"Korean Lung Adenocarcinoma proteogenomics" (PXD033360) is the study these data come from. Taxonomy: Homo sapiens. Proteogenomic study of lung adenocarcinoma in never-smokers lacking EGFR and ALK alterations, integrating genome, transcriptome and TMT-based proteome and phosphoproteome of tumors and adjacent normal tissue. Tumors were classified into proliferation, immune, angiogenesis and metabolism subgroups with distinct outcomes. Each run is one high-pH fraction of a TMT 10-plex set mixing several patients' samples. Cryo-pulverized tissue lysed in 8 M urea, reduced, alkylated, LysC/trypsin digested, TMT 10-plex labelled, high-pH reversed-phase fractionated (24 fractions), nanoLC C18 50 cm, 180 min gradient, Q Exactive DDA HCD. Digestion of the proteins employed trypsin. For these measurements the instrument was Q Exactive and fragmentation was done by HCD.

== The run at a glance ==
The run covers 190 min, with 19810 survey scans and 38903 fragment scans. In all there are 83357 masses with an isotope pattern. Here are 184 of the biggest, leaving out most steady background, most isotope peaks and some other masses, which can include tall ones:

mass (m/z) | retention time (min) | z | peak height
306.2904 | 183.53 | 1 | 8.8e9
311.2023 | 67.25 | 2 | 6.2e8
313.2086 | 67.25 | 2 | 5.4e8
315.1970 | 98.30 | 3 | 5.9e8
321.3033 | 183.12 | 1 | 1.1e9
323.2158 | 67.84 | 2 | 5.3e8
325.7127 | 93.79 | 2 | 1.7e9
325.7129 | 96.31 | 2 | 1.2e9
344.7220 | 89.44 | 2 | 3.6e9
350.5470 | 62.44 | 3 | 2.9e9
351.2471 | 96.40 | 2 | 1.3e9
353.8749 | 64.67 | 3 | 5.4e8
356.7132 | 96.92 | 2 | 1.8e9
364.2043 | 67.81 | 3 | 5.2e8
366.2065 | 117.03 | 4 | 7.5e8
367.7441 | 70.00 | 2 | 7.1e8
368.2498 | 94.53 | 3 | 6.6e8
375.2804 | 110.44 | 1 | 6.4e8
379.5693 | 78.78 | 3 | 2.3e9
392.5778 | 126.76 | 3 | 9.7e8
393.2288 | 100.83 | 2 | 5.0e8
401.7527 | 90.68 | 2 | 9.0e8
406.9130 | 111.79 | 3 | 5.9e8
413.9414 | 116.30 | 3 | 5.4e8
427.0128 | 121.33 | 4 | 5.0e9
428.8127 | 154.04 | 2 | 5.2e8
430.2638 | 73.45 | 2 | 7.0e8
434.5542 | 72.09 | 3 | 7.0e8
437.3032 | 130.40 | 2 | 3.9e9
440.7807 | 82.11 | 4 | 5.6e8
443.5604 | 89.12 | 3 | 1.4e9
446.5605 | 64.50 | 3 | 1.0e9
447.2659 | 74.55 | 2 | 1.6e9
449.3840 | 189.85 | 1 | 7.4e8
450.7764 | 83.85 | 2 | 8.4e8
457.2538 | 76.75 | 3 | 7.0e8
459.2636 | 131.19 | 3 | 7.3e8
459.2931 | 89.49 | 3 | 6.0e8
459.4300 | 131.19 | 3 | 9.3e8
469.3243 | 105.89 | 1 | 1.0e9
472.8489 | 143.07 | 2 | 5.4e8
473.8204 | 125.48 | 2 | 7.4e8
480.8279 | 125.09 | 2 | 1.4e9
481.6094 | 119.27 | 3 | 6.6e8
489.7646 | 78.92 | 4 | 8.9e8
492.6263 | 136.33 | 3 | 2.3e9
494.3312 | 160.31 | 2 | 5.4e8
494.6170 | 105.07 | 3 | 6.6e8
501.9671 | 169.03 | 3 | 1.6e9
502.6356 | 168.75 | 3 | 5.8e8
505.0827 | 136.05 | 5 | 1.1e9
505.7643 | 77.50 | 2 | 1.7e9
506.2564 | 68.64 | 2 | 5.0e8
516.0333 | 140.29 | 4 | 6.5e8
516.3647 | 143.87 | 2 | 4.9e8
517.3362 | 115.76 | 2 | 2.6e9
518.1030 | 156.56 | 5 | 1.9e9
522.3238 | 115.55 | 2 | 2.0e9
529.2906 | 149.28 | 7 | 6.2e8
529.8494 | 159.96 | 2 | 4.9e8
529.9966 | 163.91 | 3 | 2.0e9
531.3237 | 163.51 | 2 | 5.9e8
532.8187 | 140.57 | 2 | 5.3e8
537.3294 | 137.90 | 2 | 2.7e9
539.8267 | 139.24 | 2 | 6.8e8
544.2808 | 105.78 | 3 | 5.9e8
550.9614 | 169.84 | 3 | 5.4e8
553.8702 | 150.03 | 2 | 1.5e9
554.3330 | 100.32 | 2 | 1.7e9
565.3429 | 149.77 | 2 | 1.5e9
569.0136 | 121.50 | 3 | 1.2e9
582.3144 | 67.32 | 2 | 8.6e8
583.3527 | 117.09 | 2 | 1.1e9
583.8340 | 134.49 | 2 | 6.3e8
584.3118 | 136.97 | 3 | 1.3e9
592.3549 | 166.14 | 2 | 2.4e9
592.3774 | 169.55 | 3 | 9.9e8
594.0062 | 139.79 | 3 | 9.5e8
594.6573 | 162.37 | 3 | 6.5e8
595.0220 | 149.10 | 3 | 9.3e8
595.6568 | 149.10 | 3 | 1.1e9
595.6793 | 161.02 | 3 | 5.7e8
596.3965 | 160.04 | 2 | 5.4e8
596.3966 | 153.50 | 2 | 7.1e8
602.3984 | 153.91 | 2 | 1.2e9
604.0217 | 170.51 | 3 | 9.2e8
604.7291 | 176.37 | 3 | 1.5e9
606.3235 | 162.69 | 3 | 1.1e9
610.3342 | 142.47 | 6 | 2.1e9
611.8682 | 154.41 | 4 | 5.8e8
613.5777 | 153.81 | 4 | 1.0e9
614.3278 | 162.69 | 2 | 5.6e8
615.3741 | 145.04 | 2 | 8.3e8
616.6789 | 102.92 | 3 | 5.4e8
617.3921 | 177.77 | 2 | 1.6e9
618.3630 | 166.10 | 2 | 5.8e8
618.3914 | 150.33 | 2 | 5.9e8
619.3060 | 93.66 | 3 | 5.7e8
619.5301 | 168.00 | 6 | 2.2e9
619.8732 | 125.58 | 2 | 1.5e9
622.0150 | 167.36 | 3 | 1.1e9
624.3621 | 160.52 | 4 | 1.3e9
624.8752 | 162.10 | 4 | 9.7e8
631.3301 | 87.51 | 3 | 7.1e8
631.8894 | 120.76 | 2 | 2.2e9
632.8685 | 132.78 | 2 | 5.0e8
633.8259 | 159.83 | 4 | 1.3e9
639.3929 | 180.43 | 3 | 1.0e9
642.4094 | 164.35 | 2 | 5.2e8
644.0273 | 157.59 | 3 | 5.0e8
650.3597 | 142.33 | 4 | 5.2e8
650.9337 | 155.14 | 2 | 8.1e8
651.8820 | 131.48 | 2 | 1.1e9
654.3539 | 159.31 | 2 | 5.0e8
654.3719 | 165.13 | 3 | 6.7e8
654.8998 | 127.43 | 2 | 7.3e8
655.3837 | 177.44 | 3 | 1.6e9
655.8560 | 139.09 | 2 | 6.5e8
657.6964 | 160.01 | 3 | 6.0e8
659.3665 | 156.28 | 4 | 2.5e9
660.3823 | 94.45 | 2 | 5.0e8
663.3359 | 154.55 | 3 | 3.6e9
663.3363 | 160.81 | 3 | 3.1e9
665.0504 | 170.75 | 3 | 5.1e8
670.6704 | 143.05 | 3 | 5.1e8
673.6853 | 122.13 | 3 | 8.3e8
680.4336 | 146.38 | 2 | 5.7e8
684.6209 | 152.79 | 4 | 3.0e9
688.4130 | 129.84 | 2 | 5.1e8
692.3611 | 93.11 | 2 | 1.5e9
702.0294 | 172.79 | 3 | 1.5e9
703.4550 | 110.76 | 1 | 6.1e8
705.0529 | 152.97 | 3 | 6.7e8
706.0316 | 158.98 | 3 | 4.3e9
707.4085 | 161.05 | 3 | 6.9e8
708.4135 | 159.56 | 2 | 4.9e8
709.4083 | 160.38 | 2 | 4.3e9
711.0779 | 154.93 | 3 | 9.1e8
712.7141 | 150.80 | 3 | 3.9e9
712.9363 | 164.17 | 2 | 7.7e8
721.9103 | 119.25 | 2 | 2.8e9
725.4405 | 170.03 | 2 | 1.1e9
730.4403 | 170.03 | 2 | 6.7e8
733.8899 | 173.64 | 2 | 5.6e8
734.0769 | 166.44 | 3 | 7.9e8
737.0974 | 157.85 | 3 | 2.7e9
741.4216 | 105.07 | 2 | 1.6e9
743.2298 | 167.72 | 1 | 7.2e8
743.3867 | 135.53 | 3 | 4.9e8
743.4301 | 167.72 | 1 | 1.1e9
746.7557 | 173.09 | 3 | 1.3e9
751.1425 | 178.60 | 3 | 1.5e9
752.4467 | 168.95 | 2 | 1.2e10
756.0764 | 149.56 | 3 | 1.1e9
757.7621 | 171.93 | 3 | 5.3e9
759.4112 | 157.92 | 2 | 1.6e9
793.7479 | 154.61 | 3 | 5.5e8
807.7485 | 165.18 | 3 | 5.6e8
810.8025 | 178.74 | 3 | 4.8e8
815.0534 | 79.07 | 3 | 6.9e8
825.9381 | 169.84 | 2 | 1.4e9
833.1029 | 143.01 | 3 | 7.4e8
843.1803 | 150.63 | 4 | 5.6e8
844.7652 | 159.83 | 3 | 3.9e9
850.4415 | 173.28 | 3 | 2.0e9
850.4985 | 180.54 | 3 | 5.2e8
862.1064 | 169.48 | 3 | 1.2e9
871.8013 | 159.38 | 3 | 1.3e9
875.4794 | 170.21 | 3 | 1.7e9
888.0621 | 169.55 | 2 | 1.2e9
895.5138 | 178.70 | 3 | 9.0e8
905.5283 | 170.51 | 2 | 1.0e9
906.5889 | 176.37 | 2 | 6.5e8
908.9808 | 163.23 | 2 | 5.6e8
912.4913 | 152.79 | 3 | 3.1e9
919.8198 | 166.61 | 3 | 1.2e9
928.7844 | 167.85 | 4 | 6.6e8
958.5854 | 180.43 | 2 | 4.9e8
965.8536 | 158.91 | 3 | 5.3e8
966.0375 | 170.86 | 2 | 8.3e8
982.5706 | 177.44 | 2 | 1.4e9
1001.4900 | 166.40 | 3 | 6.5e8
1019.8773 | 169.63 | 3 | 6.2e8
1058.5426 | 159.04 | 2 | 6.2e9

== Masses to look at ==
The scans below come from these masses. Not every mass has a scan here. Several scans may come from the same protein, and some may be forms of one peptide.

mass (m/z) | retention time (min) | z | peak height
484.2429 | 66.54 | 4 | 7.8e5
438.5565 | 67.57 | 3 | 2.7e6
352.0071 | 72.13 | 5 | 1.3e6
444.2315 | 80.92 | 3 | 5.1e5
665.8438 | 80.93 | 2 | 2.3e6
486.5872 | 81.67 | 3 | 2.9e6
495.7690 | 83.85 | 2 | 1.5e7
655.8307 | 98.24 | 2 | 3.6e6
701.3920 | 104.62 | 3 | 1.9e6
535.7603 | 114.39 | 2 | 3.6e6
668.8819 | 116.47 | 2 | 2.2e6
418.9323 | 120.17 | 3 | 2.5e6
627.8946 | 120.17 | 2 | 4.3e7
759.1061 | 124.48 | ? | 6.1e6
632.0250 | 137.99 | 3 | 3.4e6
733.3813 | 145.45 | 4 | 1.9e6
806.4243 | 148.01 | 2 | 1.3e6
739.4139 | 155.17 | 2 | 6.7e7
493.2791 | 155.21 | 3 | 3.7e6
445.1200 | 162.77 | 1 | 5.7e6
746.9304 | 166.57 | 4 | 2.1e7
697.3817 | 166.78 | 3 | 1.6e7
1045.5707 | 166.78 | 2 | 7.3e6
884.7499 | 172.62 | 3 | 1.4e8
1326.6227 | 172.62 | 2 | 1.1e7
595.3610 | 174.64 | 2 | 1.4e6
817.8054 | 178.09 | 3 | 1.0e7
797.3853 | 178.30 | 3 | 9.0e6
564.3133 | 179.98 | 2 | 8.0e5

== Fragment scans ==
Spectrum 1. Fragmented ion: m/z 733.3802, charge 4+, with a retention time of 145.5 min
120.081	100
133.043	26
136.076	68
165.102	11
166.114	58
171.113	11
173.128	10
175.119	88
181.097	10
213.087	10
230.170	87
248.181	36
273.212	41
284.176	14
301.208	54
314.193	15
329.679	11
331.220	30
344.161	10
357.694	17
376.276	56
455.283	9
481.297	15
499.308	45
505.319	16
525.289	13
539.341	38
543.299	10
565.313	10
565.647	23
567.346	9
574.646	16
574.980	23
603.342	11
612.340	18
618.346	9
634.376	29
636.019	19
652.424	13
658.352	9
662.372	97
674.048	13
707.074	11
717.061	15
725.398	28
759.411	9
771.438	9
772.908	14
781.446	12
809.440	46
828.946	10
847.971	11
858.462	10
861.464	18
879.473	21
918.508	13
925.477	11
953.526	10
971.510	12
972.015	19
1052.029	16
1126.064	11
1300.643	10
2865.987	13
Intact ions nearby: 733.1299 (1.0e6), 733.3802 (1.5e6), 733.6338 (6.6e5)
Peaks accounted for: 175.119 = y1 +R, 331.220 = y2 +R, 166.114 = y2(2+), 543.299 = y4 +PD, 301.208 = b1 +[TMT6plex]-A, 499.308 = b3 +PT, 662.372 = b4 +Y, 809.440 = b5 +F, 314.193 = y2-NH3, 525.289 = y4-H2O, 828.946 = y14-NH3(2+), 879.473 = y15-NH3(2+), 971.510 = y17-H2O(2+), 972.015 = y17-NH3(2+), 1052.029 = y18-NH3(2+), 481.297 = b3-H2O, 273.212 = a1, 634.376 = a4, 781.446 = a5, 213.087 = int. PD, 120.081 = immonium F, 133.043 = immonium C(cam), 136.076 = immonium Y, 230.170 = whole tag
Hits: {"[TMT6plex]-APTYFC[Carbamidomethyl]GQTLTFRVETVGQPDRR as its M+2 isotope": 0.85}

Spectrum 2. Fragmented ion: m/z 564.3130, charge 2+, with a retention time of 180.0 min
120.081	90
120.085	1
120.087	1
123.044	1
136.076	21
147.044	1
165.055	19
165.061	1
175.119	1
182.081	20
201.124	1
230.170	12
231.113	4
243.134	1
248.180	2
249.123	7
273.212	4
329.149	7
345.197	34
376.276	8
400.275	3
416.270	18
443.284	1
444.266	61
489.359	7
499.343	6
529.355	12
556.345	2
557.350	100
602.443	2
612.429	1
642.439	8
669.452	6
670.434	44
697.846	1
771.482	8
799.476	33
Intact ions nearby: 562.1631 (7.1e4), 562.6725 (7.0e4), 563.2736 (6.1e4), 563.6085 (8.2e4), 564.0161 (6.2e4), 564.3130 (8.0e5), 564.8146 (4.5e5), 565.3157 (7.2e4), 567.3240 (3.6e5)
Peaks accounted for: 182.081 = y1 +Y, 329.149 = y2 +F, 345.197 = b1 +[TMT6plex]-D, 444.266 = b2 +V, 557.350 = b3 +L, 670.434 = b4 +I, 799.476 = b5 +E, 416.270 = a2, 529.355 = a3, 642.439 = a4, 771.482 = a5, 243.134 = int. IE, 120.081 = immonium F, 136.076 = immonium Y, 230.170 = whole tag
Hits: {"[TMT6plex]-DVLIEFY": 0.98}

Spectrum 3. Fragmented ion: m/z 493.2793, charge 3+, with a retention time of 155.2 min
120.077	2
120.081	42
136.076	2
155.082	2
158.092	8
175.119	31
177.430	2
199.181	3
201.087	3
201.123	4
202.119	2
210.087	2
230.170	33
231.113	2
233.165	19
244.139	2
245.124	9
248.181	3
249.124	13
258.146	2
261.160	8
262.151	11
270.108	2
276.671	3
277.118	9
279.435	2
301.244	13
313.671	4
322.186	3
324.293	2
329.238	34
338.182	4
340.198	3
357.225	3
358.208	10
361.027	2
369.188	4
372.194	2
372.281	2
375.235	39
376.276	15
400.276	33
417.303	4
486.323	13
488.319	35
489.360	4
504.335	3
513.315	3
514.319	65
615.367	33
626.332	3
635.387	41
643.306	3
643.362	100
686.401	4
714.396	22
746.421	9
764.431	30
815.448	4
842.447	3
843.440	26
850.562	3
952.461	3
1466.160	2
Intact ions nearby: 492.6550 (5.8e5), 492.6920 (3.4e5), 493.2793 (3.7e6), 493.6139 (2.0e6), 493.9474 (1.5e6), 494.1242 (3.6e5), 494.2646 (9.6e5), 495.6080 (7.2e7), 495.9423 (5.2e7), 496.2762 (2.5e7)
Peaks accounted for: 175.119 = y1 +R, 262.151 = y2 +S, 375.235 = y3 +L, 488.319 = y4 +I, 635.387 = y5 +F, 764.431 = y6 +E, 329.238 = b1 +[TMT6plex]-V, 400.276 = b2 +A, 514.319 = b3 +N, 643.362 = b4 +E, 714.396 = b5 +A, 843.440 = b6 +E, 158.092 = y1-NH3, 244.139 = y2-H2O, 245.124 = y2-NH3, 357.225 = y3-H2O, 358.208 = y3-NH3, 746.421 = y6-H2O, 626.332 = b4-NH3, 301.244 = a1, 372.281 = a2, 486.323 = a3, 615.367 = a4, 686.401 = a5, 815.448 = a6, 201.087 = int. EA, 201.123 = int. LS, 233.165 = int. FI-CO, 249.124 = int. EF-CO, 261.160 = int. FI, 277.118 = int. EF, 120.081 = immonium F, 230.170 = whole tag
Hits: {"[TMT6plex]-VANEAEFILSR": 0.99}

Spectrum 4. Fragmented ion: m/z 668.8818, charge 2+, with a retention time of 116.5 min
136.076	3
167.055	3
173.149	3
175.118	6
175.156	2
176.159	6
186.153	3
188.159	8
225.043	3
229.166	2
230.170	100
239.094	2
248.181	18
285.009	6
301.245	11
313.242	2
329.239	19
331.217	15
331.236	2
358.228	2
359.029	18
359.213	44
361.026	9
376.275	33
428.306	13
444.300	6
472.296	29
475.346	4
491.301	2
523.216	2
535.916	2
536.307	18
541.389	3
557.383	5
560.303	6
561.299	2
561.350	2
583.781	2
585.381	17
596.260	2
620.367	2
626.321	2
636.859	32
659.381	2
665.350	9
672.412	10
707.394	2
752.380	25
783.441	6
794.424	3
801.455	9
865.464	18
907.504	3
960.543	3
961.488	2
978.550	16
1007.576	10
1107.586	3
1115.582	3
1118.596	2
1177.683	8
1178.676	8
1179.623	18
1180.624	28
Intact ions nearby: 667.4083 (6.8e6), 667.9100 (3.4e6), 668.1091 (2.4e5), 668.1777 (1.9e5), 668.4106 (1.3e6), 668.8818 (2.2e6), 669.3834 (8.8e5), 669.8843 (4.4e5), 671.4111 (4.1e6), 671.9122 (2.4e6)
Peaks accounted for: 376.275 = y1 +K[TMT6plex], 536.307 = y2 +C[Carbamidomethyl], 665.350 = y3 +E, 752.380 = y4 +S, 865.464 = y5 +I, 978.550 = y6 +I, 359.213 = b1 +[TMT6plex]-E, 472.296 = b2 +I, 585.381 = b3 +I, 672.412 = b4 +S, 801.455 = b5 +E, 961.488 = b6 +C[Carbamidomethyl], 960.543 = y6-H2O, 783.441 = b5-H2O, 331.217 = a1, 444.300 = a2, 557.383 = a3, 230.170 = whole tag
Hits: {"[TMT6plex]-EIISEC[Carbamidomethyl]K[TMT6plex]": 0.99}

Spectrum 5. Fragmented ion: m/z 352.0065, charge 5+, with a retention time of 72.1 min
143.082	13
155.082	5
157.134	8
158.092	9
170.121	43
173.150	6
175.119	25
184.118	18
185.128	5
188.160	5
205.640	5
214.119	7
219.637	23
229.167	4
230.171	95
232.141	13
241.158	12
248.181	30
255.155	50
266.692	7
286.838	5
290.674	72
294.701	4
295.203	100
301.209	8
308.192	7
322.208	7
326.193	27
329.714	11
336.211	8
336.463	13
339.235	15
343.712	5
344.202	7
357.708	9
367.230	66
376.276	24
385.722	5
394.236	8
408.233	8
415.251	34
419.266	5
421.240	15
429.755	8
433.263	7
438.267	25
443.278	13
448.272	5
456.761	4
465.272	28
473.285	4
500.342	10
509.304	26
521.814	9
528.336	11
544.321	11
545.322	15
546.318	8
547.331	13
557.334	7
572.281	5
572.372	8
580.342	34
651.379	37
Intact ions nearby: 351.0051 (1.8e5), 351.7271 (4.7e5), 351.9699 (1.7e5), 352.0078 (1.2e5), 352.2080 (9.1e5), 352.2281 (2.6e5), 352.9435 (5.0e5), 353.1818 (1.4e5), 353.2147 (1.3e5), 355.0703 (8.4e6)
Peaks accounted for: 376.276 = y1 +K[TMT6plex], 266.692 = y2(2+) +R, 295.203 = y3(2+) +G, 367.230 = b1 +[TMT6plex]-H, 184.118 = b1(2+), 438.267 = b2 +A, 219.637 = b2(2+), 509.304 = b3 +A, 255.155 = b3(2+), 580.342 = b4 +A, 290.674 = b4(2+), 651.379 = b5 +A, 326.193 = b5(2+), 572.372 = y3-NH3, 343.712 = y4-NH3(2+), 339.235 = a1, 143.082 = int. AA, 157.134 = int. AL-CO, 185.128 = int. AL, 214.119 = int. AAA, 230.171 = whole tag
Hits: {"[TMT6plex]-HAAAALAAM[Oxidation]NGRK[TMT6plex]": 0.99}

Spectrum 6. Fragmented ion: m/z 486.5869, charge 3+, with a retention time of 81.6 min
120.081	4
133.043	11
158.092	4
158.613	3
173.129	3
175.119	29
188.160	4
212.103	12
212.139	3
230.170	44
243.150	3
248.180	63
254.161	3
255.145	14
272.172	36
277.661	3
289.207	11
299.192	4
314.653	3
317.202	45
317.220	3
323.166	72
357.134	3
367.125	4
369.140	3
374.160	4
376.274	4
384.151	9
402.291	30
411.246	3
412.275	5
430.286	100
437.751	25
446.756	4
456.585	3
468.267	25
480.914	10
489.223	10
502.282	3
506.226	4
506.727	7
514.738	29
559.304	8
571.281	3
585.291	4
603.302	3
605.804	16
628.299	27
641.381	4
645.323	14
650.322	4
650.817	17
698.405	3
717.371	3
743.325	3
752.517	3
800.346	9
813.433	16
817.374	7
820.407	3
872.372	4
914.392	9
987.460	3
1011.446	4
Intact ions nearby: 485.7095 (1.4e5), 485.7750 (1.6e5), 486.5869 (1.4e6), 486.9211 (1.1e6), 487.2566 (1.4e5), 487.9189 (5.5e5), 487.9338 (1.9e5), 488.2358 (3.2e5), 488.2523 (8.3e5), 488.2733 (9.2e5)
Peaks accounted for: 175.119 = y1 +R, 272.172 = y2 +P, 243.150 = y4(2+) +GR, 645.323 = y5 +C[Carbamidomethyl], 323.166 = y5(2+), 817.374 = y7 +GD, 514.738 = y9(2+) +PN, 571.281 = y10(2+) +L, 317.202 = b1 +[TMT6plex]-S, 430.286 = b2 +L, 641.381 = b4 +PN, 698.405 = b5 +G, 813.433 = b6 +D, 158.092 = y1-NH3, 254.161 = y2-H2O, 255.145 = y2-NH3, 411.246 = y3-NH3, 468.267 = y4-NH3, 628.299 = y5-NH3, 314.653 = y5-NH3(2+), 743.325 = y6-NH3, 800.346 = y7-NH3, 914.392 = y8-NH3, 1011.446 = y9-NH3, 506.226 = y9-NH3(2+), 412.275 = b2-H2O, 289.207 = a1, 402.291 = a2, 480.914 = prec-NH3(3+), 212.103 = int. PN, 374.160 = int. C[Carbamidomethyl]GR, 384.151 = int. PNGD, 133.043 = immonium C(cam), 230.170 = whole tag
Hits: {"[TMT6plex]-SLPNGDC[Carbamidomethyl]GRPR": 0.99}

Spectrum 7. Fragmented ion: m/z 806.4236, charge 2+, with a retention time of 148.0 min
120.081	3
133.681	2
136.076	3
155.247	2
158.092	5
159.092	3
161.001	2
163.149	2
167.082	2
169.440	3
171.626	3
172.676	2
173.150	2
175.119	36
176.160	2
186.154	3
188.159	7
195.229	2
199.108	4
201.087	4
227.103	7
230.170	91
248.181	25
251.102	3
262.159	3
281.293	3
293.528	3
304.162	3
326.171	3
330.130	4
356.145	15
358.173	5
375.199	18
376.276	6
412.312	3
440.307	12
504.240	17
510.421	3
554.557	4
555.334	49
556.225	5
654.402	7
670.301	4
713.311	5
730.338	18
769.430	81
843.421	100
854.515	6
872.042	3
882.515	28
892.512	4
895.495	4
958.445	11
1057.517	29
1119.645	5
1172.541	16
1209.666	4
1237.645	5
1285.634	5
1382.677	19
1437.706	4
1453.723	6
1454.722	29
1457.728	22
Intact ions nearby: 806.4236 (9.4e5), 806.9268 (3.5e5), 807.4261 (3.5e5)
Peaks accounted for: 175.119 = y1 +R, 304.162 = y2 +E, 375.199 = y3 +A, 504.240 = y4 +E, 730.338 = y6 +PE, 843.421 = y7 +L, 958.445 = y8 +D, 1057.517 = y9 +V, 1172.541 = y10 +D, 1285.634 = y11 +I, 440.307 = b2 +[TMT6plex]-PI, 555.334 = b3 +D, 654.402 = b4 +V, 769.430 = b5 +D, 882.515 = b6 +L, 1237.645 = b9 +PEE, 158.092 = y1-NH3, 358.173 = y3-NH3, 713.311 = y6-NH3, 412.312 = a2, 854.515 = a6, 199.108 = int. PE-CO, 201.087 = int. EA, 227.103 = int. PE, 326.171 = int. DLP, 330.130 = int. DVD, 356.145 = int. PEE, 556.225 = int. PEEAE, 230.170 = whole tag
Hits: {"[TMT6plex]-PIDVDLPEEAER": 0.99}

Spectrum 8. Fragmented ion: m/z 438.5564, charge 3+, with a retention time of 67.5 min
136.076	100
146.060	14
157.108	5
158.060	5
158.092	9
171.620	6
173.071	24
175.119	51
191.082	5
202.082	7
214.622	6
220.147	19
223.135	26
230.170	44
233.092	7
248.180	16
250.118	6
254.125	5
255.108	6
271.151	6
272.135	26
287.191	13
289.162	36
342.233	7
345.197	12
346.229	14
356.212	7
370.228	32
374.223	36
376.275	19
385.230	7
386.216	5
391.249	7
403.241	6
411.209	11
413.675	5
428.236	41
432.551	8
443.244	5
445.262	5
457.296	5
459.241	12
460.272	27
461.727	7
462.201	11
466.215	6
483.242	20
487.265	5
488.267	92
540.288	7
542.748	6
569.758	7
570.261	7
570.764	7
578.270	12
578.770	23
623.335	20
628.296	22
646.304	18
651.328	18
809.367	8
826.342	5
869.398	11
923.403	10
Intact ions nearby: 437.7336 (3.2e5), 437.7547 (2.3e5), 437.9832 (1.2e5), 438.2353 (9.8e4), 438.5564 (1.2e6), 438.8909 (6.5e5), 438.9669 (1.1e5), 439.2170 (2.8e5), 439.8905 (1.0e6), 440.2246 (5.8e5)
Peaks accounted for: 175.119 = y1 +R, 289.162 = y2 +N, 445.262 = y3 +R, 223.135 = y3(2+), 287.191 = b1 +[TMT6plex]-G, 374.223 = b2 +S, 488.267 = b3 +N, 651.328 = b4 +Y, 869.398 = b5 +W[Dioxidation], 157.108 = y1-H2O, 158.092 = y1-NH3, 271.151 = y2-H2O, 272.135 = y2-NH3, 428.236 = y3-NH3, 214.622 = y3-NH3(2+), 646.304 = y4-NH3, 809.367 = y5-NH3, 923.403 = y6-NH3, 356.212 = b2-H2O, 346.229 = a2, 460.272 = a3, 623.335 = a4, 432.551 = prec-H2O(3+), 202.082 = int. SN, 136.076 = immonium Y, 230.170 = whole tag
Hits: {"[TMT6plex]-GSNYW[Dioxidation]RNR": 0.90}

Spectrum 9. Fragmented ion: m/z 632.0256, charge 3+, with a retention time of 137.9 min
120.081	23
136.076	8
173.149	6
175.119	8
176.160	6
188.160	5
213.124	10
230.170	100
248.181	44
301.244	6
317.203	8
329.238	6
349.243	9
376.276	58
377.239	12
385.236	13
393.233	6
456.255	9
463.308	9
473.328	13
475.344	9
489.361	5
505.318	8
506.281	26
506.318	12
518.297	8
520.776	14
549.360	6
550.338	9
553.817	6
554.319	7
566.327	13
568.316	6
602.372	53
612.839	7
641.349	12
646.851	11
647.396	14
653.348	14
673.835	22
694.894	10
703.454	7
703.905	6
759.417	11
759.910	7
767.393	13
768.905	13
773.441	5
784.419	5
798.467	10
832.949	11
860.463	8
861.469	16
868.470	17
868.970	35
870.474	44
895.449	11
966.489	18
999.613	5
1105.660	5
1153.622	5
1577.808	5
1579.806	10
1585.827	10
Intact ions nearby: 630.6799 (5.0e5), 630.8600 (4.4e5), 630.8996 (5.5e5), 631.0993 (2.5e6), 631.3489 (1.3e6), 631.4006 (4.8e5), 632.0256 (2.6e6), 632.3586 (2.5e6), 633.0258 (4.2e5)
Peaks accounted for: 376.276 = y1 +K[TMT6plex], 505.318 = y2 +E, 602.372 = y3 +P, 999.613 = y7, 694.894 = y10(2+) +FNQ, 759.417 = y11(2+) +E, 377.239 = b1 +[TMT6plex]-F, 506.281 = b2 +E, 653.348 = b3 +F, 767.393 = b4 +N, 895.449 = b5 +Q, 966.489 = b6 +A, 646.851 = b9(2+) +LGR, 798.467 = y5-NH3, 349.243 = a1, 120.081 = immonium F, 230.170 = whole tag
Hits: {"[TMT6plex]-FEFNQALGRPEK[TMT6plex]": 0.99}

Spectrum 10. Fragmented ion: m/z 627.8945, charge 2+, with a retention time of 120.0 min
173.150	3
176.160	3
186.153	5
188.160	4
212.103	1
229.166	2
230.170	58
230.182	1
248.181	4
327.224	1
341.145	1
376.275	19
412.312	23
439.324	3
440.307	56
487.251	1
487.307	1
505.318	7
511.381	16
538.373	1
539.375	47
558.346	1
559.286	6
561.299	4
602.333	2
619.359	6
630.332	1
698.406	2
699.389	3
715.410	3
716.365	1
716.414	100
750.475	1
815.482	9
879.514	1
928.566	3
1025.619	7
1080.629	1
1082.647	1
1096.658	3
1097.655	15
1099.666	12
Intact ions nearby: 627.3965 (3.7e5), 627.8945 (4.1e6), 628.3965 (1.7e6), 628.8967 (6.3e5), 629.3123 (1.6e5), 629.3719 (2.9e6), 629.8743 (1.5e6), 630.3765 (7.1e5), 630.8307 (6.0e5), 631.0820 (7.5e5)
Peaks accounted for: 376.275 = y1 +K[TMT6plex], 505.318 = y2 +E, 619.359 = y3 +N, 716.414 = y4 +P, 815.482 = y5 +V, 928.566 = y6 +L, 327.224 = b1 +[TMT6plex]-P, 440.307 = b2 +L, 539.375 = b3 +V, 750.475 = b5 +PN, 879.514 = b6 +E, 487.307 = y2-H2O, 602.333 = y3-NH3, 698.406 = y4-H2O, 699.389 = y4-NH3, 412.312 = a2, 511.381 = a3, 212.103 = int. PN, 341.145 = int. PNE, 230.170 = whole tag
Hits: {"[TMT6plex]-PLVPNEK[TMT6plex]": 0.99}

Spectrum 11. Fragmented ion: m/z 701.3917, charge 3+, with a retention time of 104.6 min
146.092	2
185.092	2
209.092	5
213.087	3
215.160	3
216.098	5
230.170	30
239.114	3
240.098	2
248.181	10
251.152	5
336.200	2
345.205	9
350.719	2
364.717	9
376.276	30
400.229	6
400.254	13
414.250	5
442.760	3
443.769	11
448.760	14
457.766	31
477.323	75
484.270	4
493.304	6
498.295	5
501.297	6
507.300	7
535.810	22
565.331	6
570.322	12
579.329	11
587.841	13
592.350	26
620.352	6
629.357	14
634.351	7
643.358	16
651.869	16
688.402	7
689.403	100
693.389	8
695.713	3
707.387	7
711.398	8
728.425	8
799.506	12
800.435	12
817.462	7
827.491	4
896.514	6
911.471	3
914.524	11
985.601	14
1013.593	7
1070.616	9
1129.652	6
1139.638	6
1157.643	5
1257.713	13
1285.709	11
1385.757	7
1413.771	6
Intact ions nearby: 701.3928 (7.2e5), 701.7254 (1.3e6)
Peaks accounted for: 376.276 = y1 +K[TMT6plex], 477.323 = y2 +T, 592.350 = y3 +D, 689.403 = y4 +P, 345.205 = y4(2+), 817.462 = y5 +Q, 501.297 = b2 +[TMT6plex]-RD, 251.152 = b2(2+), 728.425 = b4 +IN, 364.717 = b4(2+), 827.491 = b5 +V, 414.250 = b5(2+), 914.524 = b6 +S, 457.766 = b6(2+), 1013.593 = b7 +V, 507.300 = b7(2+), 1070.616 = b8 +G, 535.810 = b8(2+), 1157.643 = b9 +S, 579.329 = b9(2+), 1285.709 = b10 +Q, 643.358 = b10(2+), 1413.771 = b11 +Q, 707.387 = b11(2+), 336.200 = y4-H2O(2+), 800.435 = y5-NH3, 400.229 = y5-H2O(2+), 484.270 = b2-NH3, 711.398 = b4-NH3, 896.514 = b6-H2O, 448.760 = b6-H2O(2+), 498.295 = b7-H2O(2+), 1139.638 = b9-H2O, 570.322 = b9-H2O(2+), 634.351 = b10-H2O(2+), 985.601 = a7, 1129.652 = a9, 1257.713 = a10, 695.713 = prec-NH3(3+), 185.092 = int. PD-CO, 213.087 = int. PD, 216.098 = int. SQ, 230.170 = whole tag
Hits: {"[TMT6plex]-RDINVSVGSQQPDTK[TMT6plex]": 0.99}

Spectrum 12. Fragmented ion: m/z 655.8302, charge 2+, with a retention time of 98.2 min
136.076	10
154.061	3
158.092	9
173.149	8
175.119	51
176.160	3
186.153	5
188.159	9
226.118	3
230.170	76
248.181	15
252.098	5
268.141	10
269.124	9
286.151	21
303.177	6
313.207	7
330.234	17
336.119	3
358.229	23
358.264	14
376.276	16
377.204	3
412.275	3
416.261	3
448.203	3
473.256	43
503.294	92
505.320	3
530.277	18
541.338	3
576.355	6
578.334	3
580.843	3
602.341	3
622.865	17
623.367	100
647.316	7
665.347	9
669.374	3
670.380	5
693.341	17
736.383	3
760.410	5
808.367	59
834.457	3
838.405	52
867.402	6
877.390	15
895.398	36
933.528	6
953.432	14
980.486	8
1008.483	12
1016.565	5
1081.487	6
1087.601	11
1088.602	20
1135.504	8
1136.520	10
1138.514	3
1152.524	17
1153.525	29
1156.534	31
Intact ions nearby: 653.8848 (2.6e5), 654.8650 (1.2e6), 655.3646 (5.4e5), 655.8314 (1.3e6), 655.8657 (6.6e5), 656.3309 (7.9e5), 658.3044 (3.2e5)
Peaks accounted for: 175.119 = y1 +R, 303.177 = y2 +Q, 416.261 = y3 +L, 503.294 = y4 +S, 838.405 = y7 +GYD, 953.432 = y8 +D, 358.229 = b1 +[TMT6plex]-Q, 473.256 = b2 +D, 530.277 = b3 +G, 693.341 = b4 +Y, 808.367 = b5 +D, 895.398 = b6 +S, 1008.483 = b7 +L, 158.092 = y1-NH3, 286.151 = y2-NH3, 877.390 = b6-H2O, 330.234 = a1, 665.347 = a4, 867.402 = a6, 980.486 = a7, 647.316 = prec-NH3(2+), 336.119 = int. DGY, 136.076 = immonium Y, 230.170 = whole tag
Hits: {"[TMT6plex]-QDGYDSLQR": 0.99}

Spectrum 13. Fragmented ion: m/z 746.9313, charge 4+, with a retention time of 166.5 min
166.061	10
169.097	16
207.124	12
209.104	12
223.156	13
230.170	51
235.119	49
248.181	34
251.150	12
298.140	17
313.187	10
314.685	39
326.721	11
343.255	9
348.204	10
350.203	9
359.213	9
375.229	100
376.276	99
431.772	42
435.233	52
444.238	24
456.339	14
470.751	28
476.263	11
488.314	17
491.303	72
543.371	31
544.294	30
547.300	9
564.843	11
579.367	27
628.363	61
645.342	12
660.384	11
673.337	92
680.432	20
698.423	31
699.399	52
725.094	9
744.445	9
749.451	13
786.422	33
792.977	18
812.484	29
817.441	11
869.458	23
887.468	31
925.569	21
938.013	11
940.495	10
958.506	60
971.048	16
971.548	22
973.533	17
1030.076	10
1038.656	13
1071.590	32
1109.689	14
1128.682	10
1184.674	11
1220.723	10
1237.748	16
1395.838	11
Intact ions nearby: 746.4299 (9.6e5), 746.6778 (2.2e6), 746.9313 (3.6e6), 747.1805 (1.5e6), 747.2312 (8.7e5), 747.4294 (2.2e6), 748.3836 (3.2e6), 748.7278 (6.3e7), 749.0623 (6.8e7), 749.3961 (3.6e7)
Peaks accounted for: 376.276 = y1 +K[TMT6plex], 491.303 = y2 +D, 628.363 = y3 +H, 314.685 = y3(2+), 699.399 = y4 +A, 350.203 = y4(2+), 812.484 = y5 +L, 925.569 = y6 +L, 1038.656 = y7 +L, 1109.689 = y8 +A, 1237.748 = y9 +Q, 744.445 = y11(2+) +HI, 792.977 = y12(2+) +P, 359.213 = b1 +[TMT6plex]-E, 544.294 = b3 +GQ, 673.337 = b4 +E, 786.422 = b5 +L, 887.468 = b6 +T, 958.506 = b7 +A, 1071.590 = b8 +L, 1184.674 = b9 +L, 817.441 = b13(2+), 938.013 = b15(2+) +IQ, 973.533 = b16(2+) +A, 1030.076 = b17(2+) +L, 869.458 = b6-H2O, 940.495 = b7-H2O, 645.342 = a4, 207.124 = int. PH-CO, 209.104 = int. AH, 223.156 = int. HI-CO, 235.119 = int. PH, 251.150 = int. HI, 313.187 = int. IQA, 348.204 = int. PHI, 476.263 = int. PHIQ, 547.300 = int. PHIQA, 660.384 = int. PHIQAL, 230.170 = whole tag
Hits: {"[TMT6plex]-EGQELTALLNTPHIQALLLAHDK[TMT6plex] as its M+1 isotope": 0.99}

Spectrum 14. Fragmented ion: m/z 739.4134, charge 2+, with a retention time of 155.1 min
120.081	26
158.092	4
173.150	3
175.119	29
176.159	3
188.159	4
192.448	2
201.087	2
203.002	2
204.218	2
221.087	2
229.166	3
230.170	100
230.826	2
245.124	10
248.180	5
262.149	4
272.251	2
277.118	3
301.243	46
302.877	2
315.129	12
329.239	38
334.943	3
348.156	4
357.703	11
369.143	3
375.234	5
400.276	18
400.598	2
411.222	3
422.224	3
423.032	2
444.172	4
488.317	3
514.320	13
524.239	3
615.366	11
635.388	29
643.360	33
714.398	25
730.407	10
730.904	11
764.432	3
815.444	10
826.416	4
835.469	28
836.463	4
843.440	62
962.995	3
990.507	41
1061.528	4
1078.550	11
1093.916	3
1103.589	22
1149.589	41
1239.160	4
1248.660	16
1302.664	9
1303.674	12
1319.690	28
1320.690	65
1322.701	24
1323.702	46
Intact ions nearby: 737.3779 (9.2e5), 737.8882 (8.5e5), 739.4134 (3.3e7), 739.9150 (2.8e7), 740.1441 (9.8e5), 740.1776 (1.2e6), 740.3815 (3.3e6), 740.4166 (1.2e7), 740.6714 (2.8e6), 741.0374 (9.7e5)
The same neutral mass as scan 3, at another charge and at about the same time. The peaks in common include that scan's b5, b6, y1, y2, y3, y4, y5 and y6.
Peaks accounted for: 175.119 = y1 +R, 262.149 = y2 +S, 375.234 = y3 +L, 488.317 = y4 +I, 635.388 = y5 +F, 764.432 = y6 +E, 835.469 = y7 +A, 1078.550 = y9 +NE, 1149.589 = y10 +A, 329.239 = b1 +[TMT6plex]-V, 400.276 = b2 +A, 514.320 = b3 +N, 643.360 = b4 +E, 714.398 = b5 +A, 843.440 = b6 +E, 990.507 = b7 +F, 1103.589 = b8 +I, 158.092 = y1-NH3, 245.124 = y2-NH3, 1061.528 = y9-NH3, 826.416 = b6-NH3, 301.243 = a1, 615.366 = a4, 815.444 = a6, 730.407 = prec-H2O(2+), 730.904 = prec-NH3(2+), 201.087 = int. EA, 277.118 = int. EF, 315.129 = int. ANE, 348.156 = int. AEF, 444.172 = int. NEAE, 120.081 = immonium F, 230.170 = whole tag
Hits: {"[TMT6plex]-VANEAEFILSR": 0.99}

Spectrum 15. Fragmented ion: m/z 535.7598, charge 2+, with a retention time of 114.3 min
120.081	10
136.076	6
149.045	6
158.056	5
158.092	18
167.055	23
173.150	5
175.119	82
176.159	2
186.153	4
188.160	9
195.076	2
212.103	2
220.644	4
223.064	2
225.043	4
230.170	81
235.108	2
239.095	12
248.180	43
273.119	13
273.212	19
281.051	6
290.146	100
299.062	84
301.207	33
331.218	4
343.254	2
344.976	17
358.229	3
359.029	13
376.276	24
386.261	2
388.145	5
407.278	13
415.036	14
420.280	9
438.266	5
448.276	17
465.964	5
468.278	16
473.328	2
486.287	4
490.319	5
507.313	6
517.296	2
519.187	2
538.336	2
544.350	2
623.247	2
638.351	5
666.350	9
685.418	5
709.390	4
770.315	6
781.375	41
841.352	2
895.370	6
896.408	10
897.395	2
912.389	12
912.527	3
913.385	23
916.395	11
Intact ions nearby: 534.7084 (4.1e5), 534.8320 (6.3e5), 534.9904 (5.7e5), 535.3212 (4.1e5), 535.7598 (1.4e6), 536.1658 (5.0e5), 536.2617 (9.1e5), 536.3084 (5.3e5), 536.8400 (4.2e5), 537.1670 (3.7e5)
Peaks accounted for: 175.119 = y1 +R, 290.146 = y2 +D, 623.247 = y5 +SMD, 770.315 = y6 +F, 301.207 = b1 +[TMT6plex]-A, 448.276 = b2 +F, 666.350 = b4 +SM, 781.375 = b5 +D, 896.408 = b6 +D, 158.092 = y1-NH3, 273.119 = y2-NH3, 388.145 = y3-NH3, 519.187 = y4-NH3, 517.296 = b3-H2O, 273.212 = a1, 420.280 = a2, 507.313 = a3, 638.351 = a4, 235.108 = int. FS, 120.081 = immonium F, 230.170 = whole tag
Hits: {"[TMT6plex]-AFSMDDR": 0.99}

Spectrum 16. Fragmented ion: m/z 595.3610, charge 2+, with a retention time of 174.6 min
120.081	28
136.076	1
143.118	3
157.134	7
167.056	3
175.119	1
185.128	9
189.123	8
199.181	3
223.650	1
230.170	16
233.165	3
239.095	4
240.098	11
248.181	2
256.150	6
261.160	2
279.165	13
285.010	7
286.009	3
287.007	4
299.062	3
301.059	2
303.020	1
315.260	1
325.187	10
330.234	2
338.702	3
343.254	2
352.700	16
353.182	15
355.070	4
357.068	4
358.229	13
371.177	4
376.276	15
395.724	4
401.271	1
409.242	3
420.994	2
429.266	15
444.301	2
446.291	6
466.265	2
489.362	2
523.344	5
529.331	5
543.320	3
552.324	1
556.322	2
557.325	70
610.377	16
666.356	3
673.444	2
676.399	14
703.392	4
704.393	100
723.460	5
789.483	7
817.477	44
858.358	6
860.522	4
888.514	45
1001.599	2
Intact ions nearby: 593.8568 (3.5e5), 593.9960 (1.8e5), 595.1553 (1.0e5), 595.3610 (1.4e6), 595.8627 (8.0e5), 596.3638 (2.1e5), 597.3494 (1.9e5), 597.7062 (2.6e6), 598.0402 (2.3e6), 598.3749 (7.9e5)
Peaks accounted for: 189.123 = y2 +AV, 358.229 = b1 +[TMT6plex]-Q, 429.266 = b2 +A, 557.325 = b3 +Q, 704.393 = b4 +F, 817.477 = b5 +L, 888.514 = b6 +A, 1001.599 = b7 +L, 330.234 = a1, 401.271 = a2, 529.331 = a3, 676.399 = a4, 789.483 = a5, 860.522 = a6, 157.134 = int. LA-CO, 185.128 = int. LA, 233.165 = int. FL-CO, 261.160 = int. FL, 120.081 = immonium F, 230.170 = whole tag
Hits: {"[TMT6plex]-QAQFLALAV": 0.99}

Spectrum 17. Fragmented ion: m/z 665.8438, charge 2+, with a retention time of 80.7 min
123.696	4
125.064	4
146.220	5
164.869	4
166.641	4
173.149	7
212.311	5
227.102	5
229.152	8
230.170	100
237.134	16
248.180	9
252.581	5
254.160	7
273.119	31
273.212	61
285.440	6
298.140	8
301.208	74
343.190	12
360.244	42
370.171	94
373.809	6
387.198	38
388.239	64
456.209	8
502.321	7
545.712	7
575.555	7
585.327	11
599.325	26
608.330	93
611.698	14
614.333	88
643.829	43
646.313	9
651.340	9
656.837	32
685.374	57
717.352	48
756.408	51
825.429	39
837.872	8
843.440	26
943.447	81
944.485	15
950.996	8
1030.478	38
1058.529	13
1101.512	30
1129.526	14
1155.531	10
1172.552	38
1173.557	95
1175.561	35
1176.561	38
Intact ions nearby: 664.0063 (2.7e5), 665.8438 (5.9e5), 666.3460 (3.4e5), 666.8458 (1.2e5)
Peaks accounted for: 387.198 = y3 +PRD, 646.313 = y6 +AST, 717.352 = y7 +A, 943.447 = y9 +PE, 1030.478 = y10 +S, 301.208 = b1 +[TMT6plex]-A, 388.239 = b2 +S, 614.333 = b4 +PE, 685.374 = b5 +A, 756.408 = b6 +A, 843.440 = b7 +S, 944.485 = b8 +T, 599.325 = b10(2+) +PR, 273.119 = y2-NH3, 370.171 = y3-NH3, 825.429 = b7-H2O, 273.212 = a1, 360.244 = a2, 656.837 = prec-H2O(2+), 227.102 = int. PE, 254.160 = int. PR, 298.140 = int. PEA, 456.209 = int. PEAAS, 230.170 = whole tag
Hits: {"[TMT6plex]-ASPEAASTPRD": 0.99}

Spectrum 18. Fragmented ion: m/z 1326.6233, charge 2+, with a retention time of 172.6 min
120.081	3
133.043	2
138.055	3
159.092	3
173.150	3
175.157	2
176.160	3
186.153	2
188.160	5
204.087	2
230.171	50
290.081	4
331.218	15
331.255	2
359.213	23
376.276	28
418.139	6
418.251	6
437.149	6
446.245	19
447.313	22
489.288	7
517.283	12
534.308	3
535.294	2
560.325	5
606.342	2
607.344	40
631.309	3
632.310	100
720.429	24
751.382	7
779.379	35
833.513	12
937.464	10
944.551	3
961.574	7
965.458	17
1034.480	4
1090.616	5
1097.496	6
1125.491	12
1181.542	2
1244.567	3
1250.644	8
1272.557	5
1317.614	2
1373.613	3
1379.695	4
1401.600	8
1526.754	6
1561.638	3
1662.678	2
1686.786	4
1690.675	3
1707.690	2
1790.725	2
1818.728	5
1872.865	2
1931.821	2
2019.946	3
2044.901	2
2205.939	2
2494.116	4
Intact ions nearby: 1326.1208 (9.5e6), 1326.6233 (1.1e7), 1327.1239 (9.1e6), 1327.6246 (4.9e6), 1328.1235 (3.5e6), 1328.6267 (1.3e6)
Peaks accounted for: 376.276 = y1 +K[TMT6plex], 447.313 = y2 +A, 607.344 = y3 +C[Carbamidomethyl], 720.429 = y4 +L, 833.513 = y5 +L, 961.574 = y6 +Q, 1090.616 = y7 +E, 1250.644 = y8 +C[Carbamidomethyl], 1379.695 = y9 +E, 1526.754 = y10 +F, 1686.786 = y11 +C[Carbamidomethyl], 1872.865 = y12 +W, 2019.946 = y13 +F, 359.213 = b1 +[TMT6plex]-E, 446.245 = b2 +S, 517.283 = b3 +A, 632.310 = b4 +D, 779.379 = b5 +F, 965.458 = b6 +W, 1125.491 = b7 +C[Carbamidomethyl], 1272.557 = b8 +F, 1401.600 = b9 +E, 1561.638 = b10 +C[Carbamidomethyl], 1690.675 = b11 +E, 1818.728 = b12 +Q, 1931.821 = b13 +L, 2044.901 = b14 +L, 944.551 = y6-NH3, 331.218 = a1, 418.251 = a2, 489.288 = a3, 751.382 = a5, 937.464 = a6, 1097.496 = a7, 1244.567 = a8, 1373.613 = a9, 1662.678 = a11, 1317.614 = prec-NH3(2+), 290.081 = int. EC[Carbamidomethyl], 418.139 = int. C[Carbamidomethyl]EQ, 437.149 = int. C[Carbamidomethyl]FE, 120.081 = immonium F, 133.043 = immonium C(cam), 159.092 = immonium W, 230.171 = whole tag
Hits: {"[TMT6plex]-ESADFWC[Carbamidomethyl]FEC[Carbamidomethyl]EQLLC[Carbamidomethyl]AK[TMT6plex] as its M+1 isotope": 0.99}

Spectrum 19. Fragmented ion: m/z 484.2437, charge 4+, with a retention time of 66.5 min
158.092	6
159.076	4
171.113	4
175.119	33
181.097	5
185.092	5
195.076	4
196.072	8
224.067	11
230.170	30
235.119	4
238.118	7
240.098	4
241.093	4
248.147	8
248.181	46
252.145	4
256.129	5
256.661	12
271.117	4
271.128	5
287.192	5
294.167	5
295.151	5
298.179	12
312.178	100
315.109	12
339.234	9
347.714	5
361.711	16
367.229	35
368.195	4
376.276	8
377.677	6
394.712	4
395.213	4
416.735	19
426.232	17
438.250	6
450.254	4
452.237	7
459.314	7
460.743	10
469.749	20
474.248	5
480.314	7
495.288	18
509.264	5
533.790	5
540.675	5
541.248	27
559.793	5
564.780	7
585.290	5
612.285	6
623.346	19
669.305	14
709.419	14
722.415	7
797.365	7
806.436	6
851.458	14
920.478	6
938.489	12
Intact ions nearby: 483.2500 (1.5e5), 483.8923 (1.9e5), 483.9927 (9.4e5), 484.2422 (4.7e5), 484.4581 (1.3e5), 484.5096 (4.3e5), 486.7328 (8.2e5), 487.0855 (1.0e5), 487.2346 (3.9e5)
Peaks accounted for: 175.119 = y1 +R, 312.178 = y2 +H, 541.248 = y5 +GGD, 271.128 = y5(2+), 612.285 = y6 +A, 669.305 = y7 +G, 797.365 = y9 +GA, 367.229 = b1 +[TMT6plex]-H, 495.288 = b2 +Q, 248.147 = b2(2+), 623.346 = b3 +Q, 722.415 = b4 +V, 361.711 = b4(2+), 851.458 = b5 +E, 426.232 = b5(2+), 938.489 = b6 +S, 469.749 = b6(2+), 158.092 = y1-NH3, 294.167 = y2-H2O, 295.151 = y2-NH3, 920.478 = b6-H2O, 460.743 = b6-H2O(2+), 509.264 = b7-H2O(2+), 559.793 = b8-H2O(2+), 339.234 = a1, 159.076 = int. TG, 185.092 = int. SP, 238.118 = int. PTG-H2O, 256.129 = int. PTG, 230.170 = whole tag
Hits: {"[TMT6plex]-HQQVESPTGAGAGGDHR as its M+1 isotope": 0.99}

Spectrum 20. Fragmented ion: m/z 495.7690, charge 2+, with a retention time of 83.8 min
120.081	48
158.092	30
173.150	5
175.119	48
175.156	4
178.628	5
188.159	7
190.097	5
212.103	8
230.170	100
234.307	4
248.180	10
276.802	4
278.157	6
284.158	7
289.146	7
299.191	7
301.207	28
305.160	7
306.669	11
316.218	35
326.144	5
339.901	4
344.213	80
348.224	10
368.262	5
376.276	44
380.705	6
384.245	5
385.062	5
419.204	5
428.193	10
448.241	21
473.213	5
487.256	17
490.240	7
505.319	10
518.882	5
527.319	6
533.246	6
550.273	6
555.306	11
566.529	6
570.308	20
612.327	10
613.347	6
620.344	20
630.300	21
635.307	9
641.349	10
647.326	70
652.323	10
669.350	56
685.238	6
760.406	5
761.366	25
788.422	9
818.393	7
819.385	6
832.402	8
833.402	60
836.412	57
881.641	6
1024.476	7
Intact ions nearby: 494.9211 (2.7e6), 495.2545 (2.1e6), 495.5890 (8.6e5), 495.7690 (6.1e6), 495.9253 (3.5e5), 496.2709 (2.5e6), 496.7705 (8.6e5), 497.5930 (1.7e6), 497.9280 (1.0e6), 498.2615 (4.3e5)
Peaks accounted for: 175.119 = y1 +R, 550.273 = y5, 647.326 = y6 +P, 344.213 = b1 +[TMT6plex]-N, 555.306 = b3 +PN, 612.327 = b4 +G, 669.350 = b5 +G, 158.092 = y1-NH3, 305.160 = y2-NH3, 419.204 = y4-NH3, 533.246 = y5-NH3, 630.300 = y6-NH3, 652.323 = b5-NH3, 316.218 = a1, 487.256 = prec-NH3(2+), 212.103 = int. PN, 326.144 = int. PNGG, 473.213 = int. PNGGF, 120.081 = immonium F, 230.170 = whole tag
Hits: {"[TMT6plex]-NPNGGFR": 0.98}

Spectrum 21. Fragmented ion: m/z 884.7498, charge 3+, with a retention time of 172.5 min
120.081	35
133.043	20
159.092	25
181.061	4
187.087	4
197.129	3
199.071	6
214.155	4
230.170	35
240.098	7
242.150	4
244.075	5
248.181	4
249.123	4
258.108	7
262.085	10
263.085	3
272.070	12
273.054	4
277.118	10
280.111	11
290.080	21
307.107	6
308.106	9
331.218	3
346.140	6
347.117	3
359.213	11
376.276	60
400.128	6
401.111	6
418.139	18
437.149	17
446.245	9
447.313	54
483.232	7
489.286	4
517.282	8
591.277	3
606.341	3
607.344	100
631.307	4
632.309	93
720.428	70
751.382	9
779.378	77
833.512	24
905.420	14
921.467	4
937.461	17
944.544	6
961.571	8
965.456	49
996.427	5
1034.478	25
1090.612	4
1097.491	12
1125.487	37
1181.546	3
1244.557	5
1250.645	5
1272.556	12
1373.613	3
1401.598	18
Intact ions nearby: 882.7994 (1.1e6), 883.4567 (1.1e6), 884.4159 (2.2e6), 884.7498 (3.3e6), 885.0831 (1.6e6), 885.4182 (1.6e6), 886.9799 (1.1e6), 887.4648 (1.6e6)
Peaks accounted for: 376.276 = y1 +K[TMT6plex], 447.313 = y2 +A, 607.344 = y3 +C[Carbamidomethyl], 720.428 = y4 +L, 833.512 = y5 +L, 961.571 = y6 +Q, 1090.612 = y7 +E, 1250.645 = y8 +C[Carbamidomethyl], 359.213 = b1 +[TMT6plex]-E, 446.245 = b2 +S, 517.282 = b3 +A, 632.309 = b4 +D, 779.378 = b5 +F, 965.456 = b6 +W, 1125.487 = b7 +C[Carbamidomethyl], 1272.556 = b8 +F, 1401.598 = b9 +E, 944.544 = y6-NH3, 331.218 = a1, 489.286 = a3, 751.382 = a5, 937.461 = a6, 1097.491 = a7, 1244.557 = a8, 214.155 = int. QL-CO, 240.098 = int. EQ-H2O, 242.150 = int. QL, 249.123 = int. FE-CO, 258.108 = int. EQ, 262.085 = int. EC[Carbamidomethyl]-CO, 272.070 = int. EC[Carbamidomethyl]-H2O, 277.118 = int. FE, 280.111 = int. C[Carbamidomethyl]F-CO, 290.080 = int. EC[Carbamidomethyl], 308.106 = int. C[Carbamidomethyl]F, 347.117 = int. WC[Carbamidomethyl], 400.128 = int. C[Carbamidomethyl]EQ-H2O, 418.139 = int. C[Carbamidomethyl]EQ, 437.149 = int. C[Carbamidomethyl]FE, 120.081 = immonium F, 133.043 = immonium C(cam), 159.092 = immonium W, 230.170 = whole tag
Hits: {"[TMT6plex]-ESADFWC[Carbamidomethyl]FEC[Carbamidomethyl]EQLLC[Carbamidomethyl]AK[TMT6plex] as its M+1 isotope": 0.99}

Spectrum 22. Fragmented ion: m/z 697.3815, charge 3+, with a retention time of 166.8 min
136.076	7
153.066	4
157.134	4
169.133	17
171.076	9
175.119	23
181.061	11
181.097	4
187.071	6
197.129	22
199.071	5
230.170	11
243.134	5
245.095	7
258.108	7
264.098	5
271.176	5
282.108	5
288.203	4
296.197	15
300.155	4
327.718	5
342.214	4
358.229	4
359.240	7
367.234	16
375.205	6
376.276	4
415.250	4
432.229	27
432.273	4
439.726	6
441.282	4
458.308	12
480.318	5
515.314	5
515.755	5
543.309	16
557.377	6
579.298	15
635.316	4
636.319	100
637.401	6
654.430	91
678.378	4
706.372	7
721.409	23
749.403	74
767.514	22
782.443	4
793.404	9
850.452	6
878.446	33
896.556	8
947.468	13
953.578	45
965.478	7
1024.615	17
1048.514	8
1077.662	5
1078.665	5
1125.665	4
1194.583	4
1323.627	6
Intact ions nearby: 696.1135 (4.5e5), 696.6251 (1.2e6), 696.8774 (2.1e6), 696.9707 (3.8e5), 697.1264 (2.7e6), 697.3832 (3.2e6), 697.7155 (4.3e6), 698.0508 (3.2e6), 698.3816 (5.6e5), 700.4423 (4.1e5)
Peaks accounted for: 175.119 = y1 +R, 288.203 = y2 +I, 359.240 = y3 +A, 458.308 = y4 +V, 557.377 = y5 +V, 654.430 = y6 +P, 327.718 = y6(2+), 767.514 = y7 +I, 896.556 = y8 +E, 953.578 = y9 +G, 1024.615 = y10 +A, 1125.665 = y11 +T, 432.229 = b2 +[TMT6plex]-SD, 579.298 = b3 +F, 636.319 = b4 +G, 749.403 = b5 +L, 878.446 = b6 +E, 965.478 = b7 +S, 1194.583 = b10 +TAG, 1323.627 = b11 +E, 271.176 = y2-NH3, 342.214 = y3-NH3, 441.282 = y4-NH3, 637.401 = y6-NH3, 947.468 = b7-H2O, 1048.514 = b8-H2O, 721.409 = a5, 850.452 = a6, 169.133 = int. PV-CO, 187.071 = int. GE, 197.129 = int. PV, 243.134 = int. LE, 258.108 = int. AGE, 296.197 = int. PVV, 300.155 = int. GLE, 367.234 = int. PVVA, 480.318 = int. PVVAI, 230.170 = whole tag
Hits: {"[TMT6plex]-SDFGLESTAGEIPVVAIR": 0.99}

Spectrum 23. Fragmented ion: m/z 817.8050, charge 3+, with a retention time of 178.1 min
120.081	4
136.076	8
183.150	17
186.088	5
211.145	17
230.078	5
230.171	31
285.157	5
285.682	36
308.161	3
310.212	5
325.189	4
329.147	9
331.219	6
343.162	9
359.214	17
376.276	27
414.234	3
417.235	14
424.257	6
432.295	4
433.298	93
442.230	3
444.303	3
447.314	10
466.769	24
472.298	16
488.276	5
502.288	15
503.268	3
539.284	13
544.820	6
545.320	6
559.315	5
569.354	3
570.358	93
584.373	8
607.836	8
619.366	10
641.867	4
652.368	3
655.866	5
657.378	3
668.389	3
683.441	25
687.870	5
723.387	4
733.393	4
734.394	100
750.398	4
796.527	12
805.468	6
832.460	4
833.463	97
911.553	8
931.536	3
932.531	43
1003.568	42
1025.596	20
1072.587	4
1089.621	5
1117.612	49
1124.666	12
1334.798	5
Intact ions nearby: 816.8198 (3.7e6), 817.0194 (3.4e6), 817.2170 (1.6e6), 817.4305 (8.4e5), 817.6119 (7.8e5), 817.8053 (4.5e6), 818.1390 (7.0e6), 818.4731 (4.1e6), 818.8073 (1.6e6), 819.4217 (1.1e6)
Peaks accounted for: 376.276 = y1 +K[TMT6plex], 433.298 = y2 +G, 570.358 = y3 +H, 285.682 = y3(2+), 683.441 = y4 +I, 796.527 = y5 +L, 911.553 = y6 +D, 1025.596 = y7 +N, 1124.666 = y8 +V, 1334.798 = y10 +PL, 359.214 = b1 +[TMT6plex]-E, 472.298 = b2 +L, 619.366 = b3 +F, 734.394 = b4 +D, 833.463 = b5 +V, 932.531 = b6 +V, 1003.568 = b7 +A, 1117.612 = b8 +N, 331.219 = a1, 444.303 = a2, 805.468 = a5, 1089.621 = a8, 183.150 = int. PL-CO, 186.088 = int. AN, 211.145 = int. PL, 230.078 = int. ND, 285.157 = int. VAN, 310.212 = int. PLV, 325.189 = int. NPL, 329.147 = int. VND, 343.162 = int. NDL, 424.257 = int. NPLV, 442.230 = int. LVND, 539.284 = int. PLVND, 652.368 = int. PLVNDL, 120.081 = immonium F, 230.171 = whole tag
Hits: {"[TMT6plex]-ELFDVVANPLVNDLIHGK[TMT6plex]": 0.99}

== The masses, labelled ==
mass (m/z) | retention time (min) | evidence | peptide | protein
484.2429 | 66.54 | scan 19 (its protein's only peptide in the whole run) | [TMT6plex]-HQQVESPTGAGAGGDHR as its M+1 isotope | FNDC1 (rests on one peptide)
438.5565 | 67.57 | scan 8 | [TMT6plex]-GSNYW[Dioxidation]RNR | PDIA3
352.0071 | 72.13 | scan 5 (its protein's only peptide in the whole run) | [TMT6plex]-HAAAALAAM[Oxidation]NGRK[TMT6plex] | TIA1 (rests on one peptide)
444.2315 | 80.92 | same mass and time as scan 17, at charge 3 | [TMT6plex]-ASPEAASTPRD | PML
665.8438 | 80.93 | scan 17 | [TMT6plex]-ASPEAASTPRD | PML
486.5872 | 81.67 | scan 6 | [TMT6plex]-SLPNGDC[Carbamidomethyl]GRPR | ADSS2
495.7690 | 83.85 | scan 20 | [TMT6plex]-NPNGGFR | ATP2B4
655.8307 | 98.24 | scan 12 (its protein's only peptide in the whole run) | [TMT6plex]-QDGYDSLQR | CRLF3 (rests on one peptide)
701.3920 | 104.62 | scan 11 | [TMT6plex]-RDINVSVGSQQPDTK[TMT6plex] | LRBA
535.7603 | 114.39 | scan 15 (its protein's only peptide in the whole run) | [TMT6plex]-AFSMDDR | TOLLIP (rests on one peptide)
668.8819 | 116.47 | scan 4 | [TMT6plex]-EIISEC[Carbamidomethyl]K[TMT6plex] | UBASH3B
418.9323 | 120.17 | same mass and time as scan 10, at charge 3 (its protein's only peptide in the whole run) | [TMT6plex]-PLVPNEK[TMT6plex] | AGER (rests on one peptide)
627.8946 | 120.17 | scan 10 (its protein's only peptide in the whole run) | [TMT6plex]-PLVPNEK[TMT6plex] | AGER (rests on one peptide)
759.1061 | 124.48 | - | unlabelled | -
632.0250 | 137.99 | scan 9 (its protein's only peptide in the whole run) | [TMT6plex]-FEFNQALGRPEK[TMT6plex] | USP25 (rests on one peptide)
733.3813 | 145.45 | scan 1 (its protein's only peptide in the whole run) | [TMT6plex]-APTYFC[Carbamidomethyl]GQTLTFRVETVGQPDRR as its M+2 isotope | CRLF3 (rests on one peptide)
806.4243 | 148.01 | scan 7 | [TMT6plex]-PIDVDLPEEAER | PML
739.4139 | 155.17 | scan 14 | [TMT6plex]-VANEAEFILSR | LRBA
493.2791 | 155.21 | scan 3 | [TMT6plex]-VANEAEFILSR | LRBA
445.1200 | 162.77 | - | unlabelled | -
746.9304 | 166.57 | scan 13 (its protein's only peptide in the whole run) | [TMT6plex]-EGQELTALLNTPHIQALLLAHDK[TMT6plex] as its M+1 isotope | PALS1 (rests on one peptide)
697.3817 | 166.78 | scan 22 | [TMT6plex]-SDFGLESTAGEIPVVAIR | PDIA3
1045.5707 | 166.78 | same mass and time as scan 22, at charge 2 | [TMT6plex]-SDFGLESTAGEIPVVAIR | PDIA3
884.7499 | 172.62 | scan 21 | [TMT6plex]-ESADFWC[Carbamidomethyl]FEC[Carbamidomethyl]EQLLC[Carbamidomethyl]AK[TMT6plex] as its M+1 isotope | PML
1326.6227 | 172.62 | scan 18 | [TMT6plex]-ESADFWC[Carbamidomethyl]FEC[Carbamidomethyl]EQLLC[Carbamidomethyl]AK[TMT6plex] as its M+1 isotope | PML
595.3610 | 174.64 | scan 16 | [TMT6plex]-QAQFLALAV | LRBA (or a close relative)
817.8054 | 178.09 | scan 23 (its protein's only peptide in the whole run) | [TMT6plex]-ELFDVVANPLVNDLIHGK[TMT6plex] | KIF23 (rests on one peptide)
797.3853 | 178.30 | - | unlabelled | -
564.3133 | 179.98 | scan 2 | [TMT6plex]-DVLIEFY | PDIA3 (or a close relative)

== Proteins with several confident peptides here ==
- Scans 1 and 12: 2 peptides of Cytokine receptor-like factor 3 (CRLF3, Q8IUI8). These scans cover residues 308-330 and 340-348 of its 442 residues.
- Scans 2, 8 and 22: 3 peptides of Protein disulfide-isomerase A3 (PDIA3, P30101). These scans cover residues 275-282, 312-329 and 396-402 of its 505 residues. 1 of the peptides could also come from a close relative.
- Scans 3, 11, 14 and 16: 3 peptides of Lipopolysaccharide-responsive and beige-like anchor protein (LRBA, P50851). These scans cover residues 963-977, 1528-1536 and 1895-1905 of its 2863 residues. 1 of the peptides could also come from a close relative.
- Scans 7, 17, 18 and 21: 3 peptides of Protein PML (PML, P29590). These scans cover residues 134-150 and 402-424 of its 882 residues.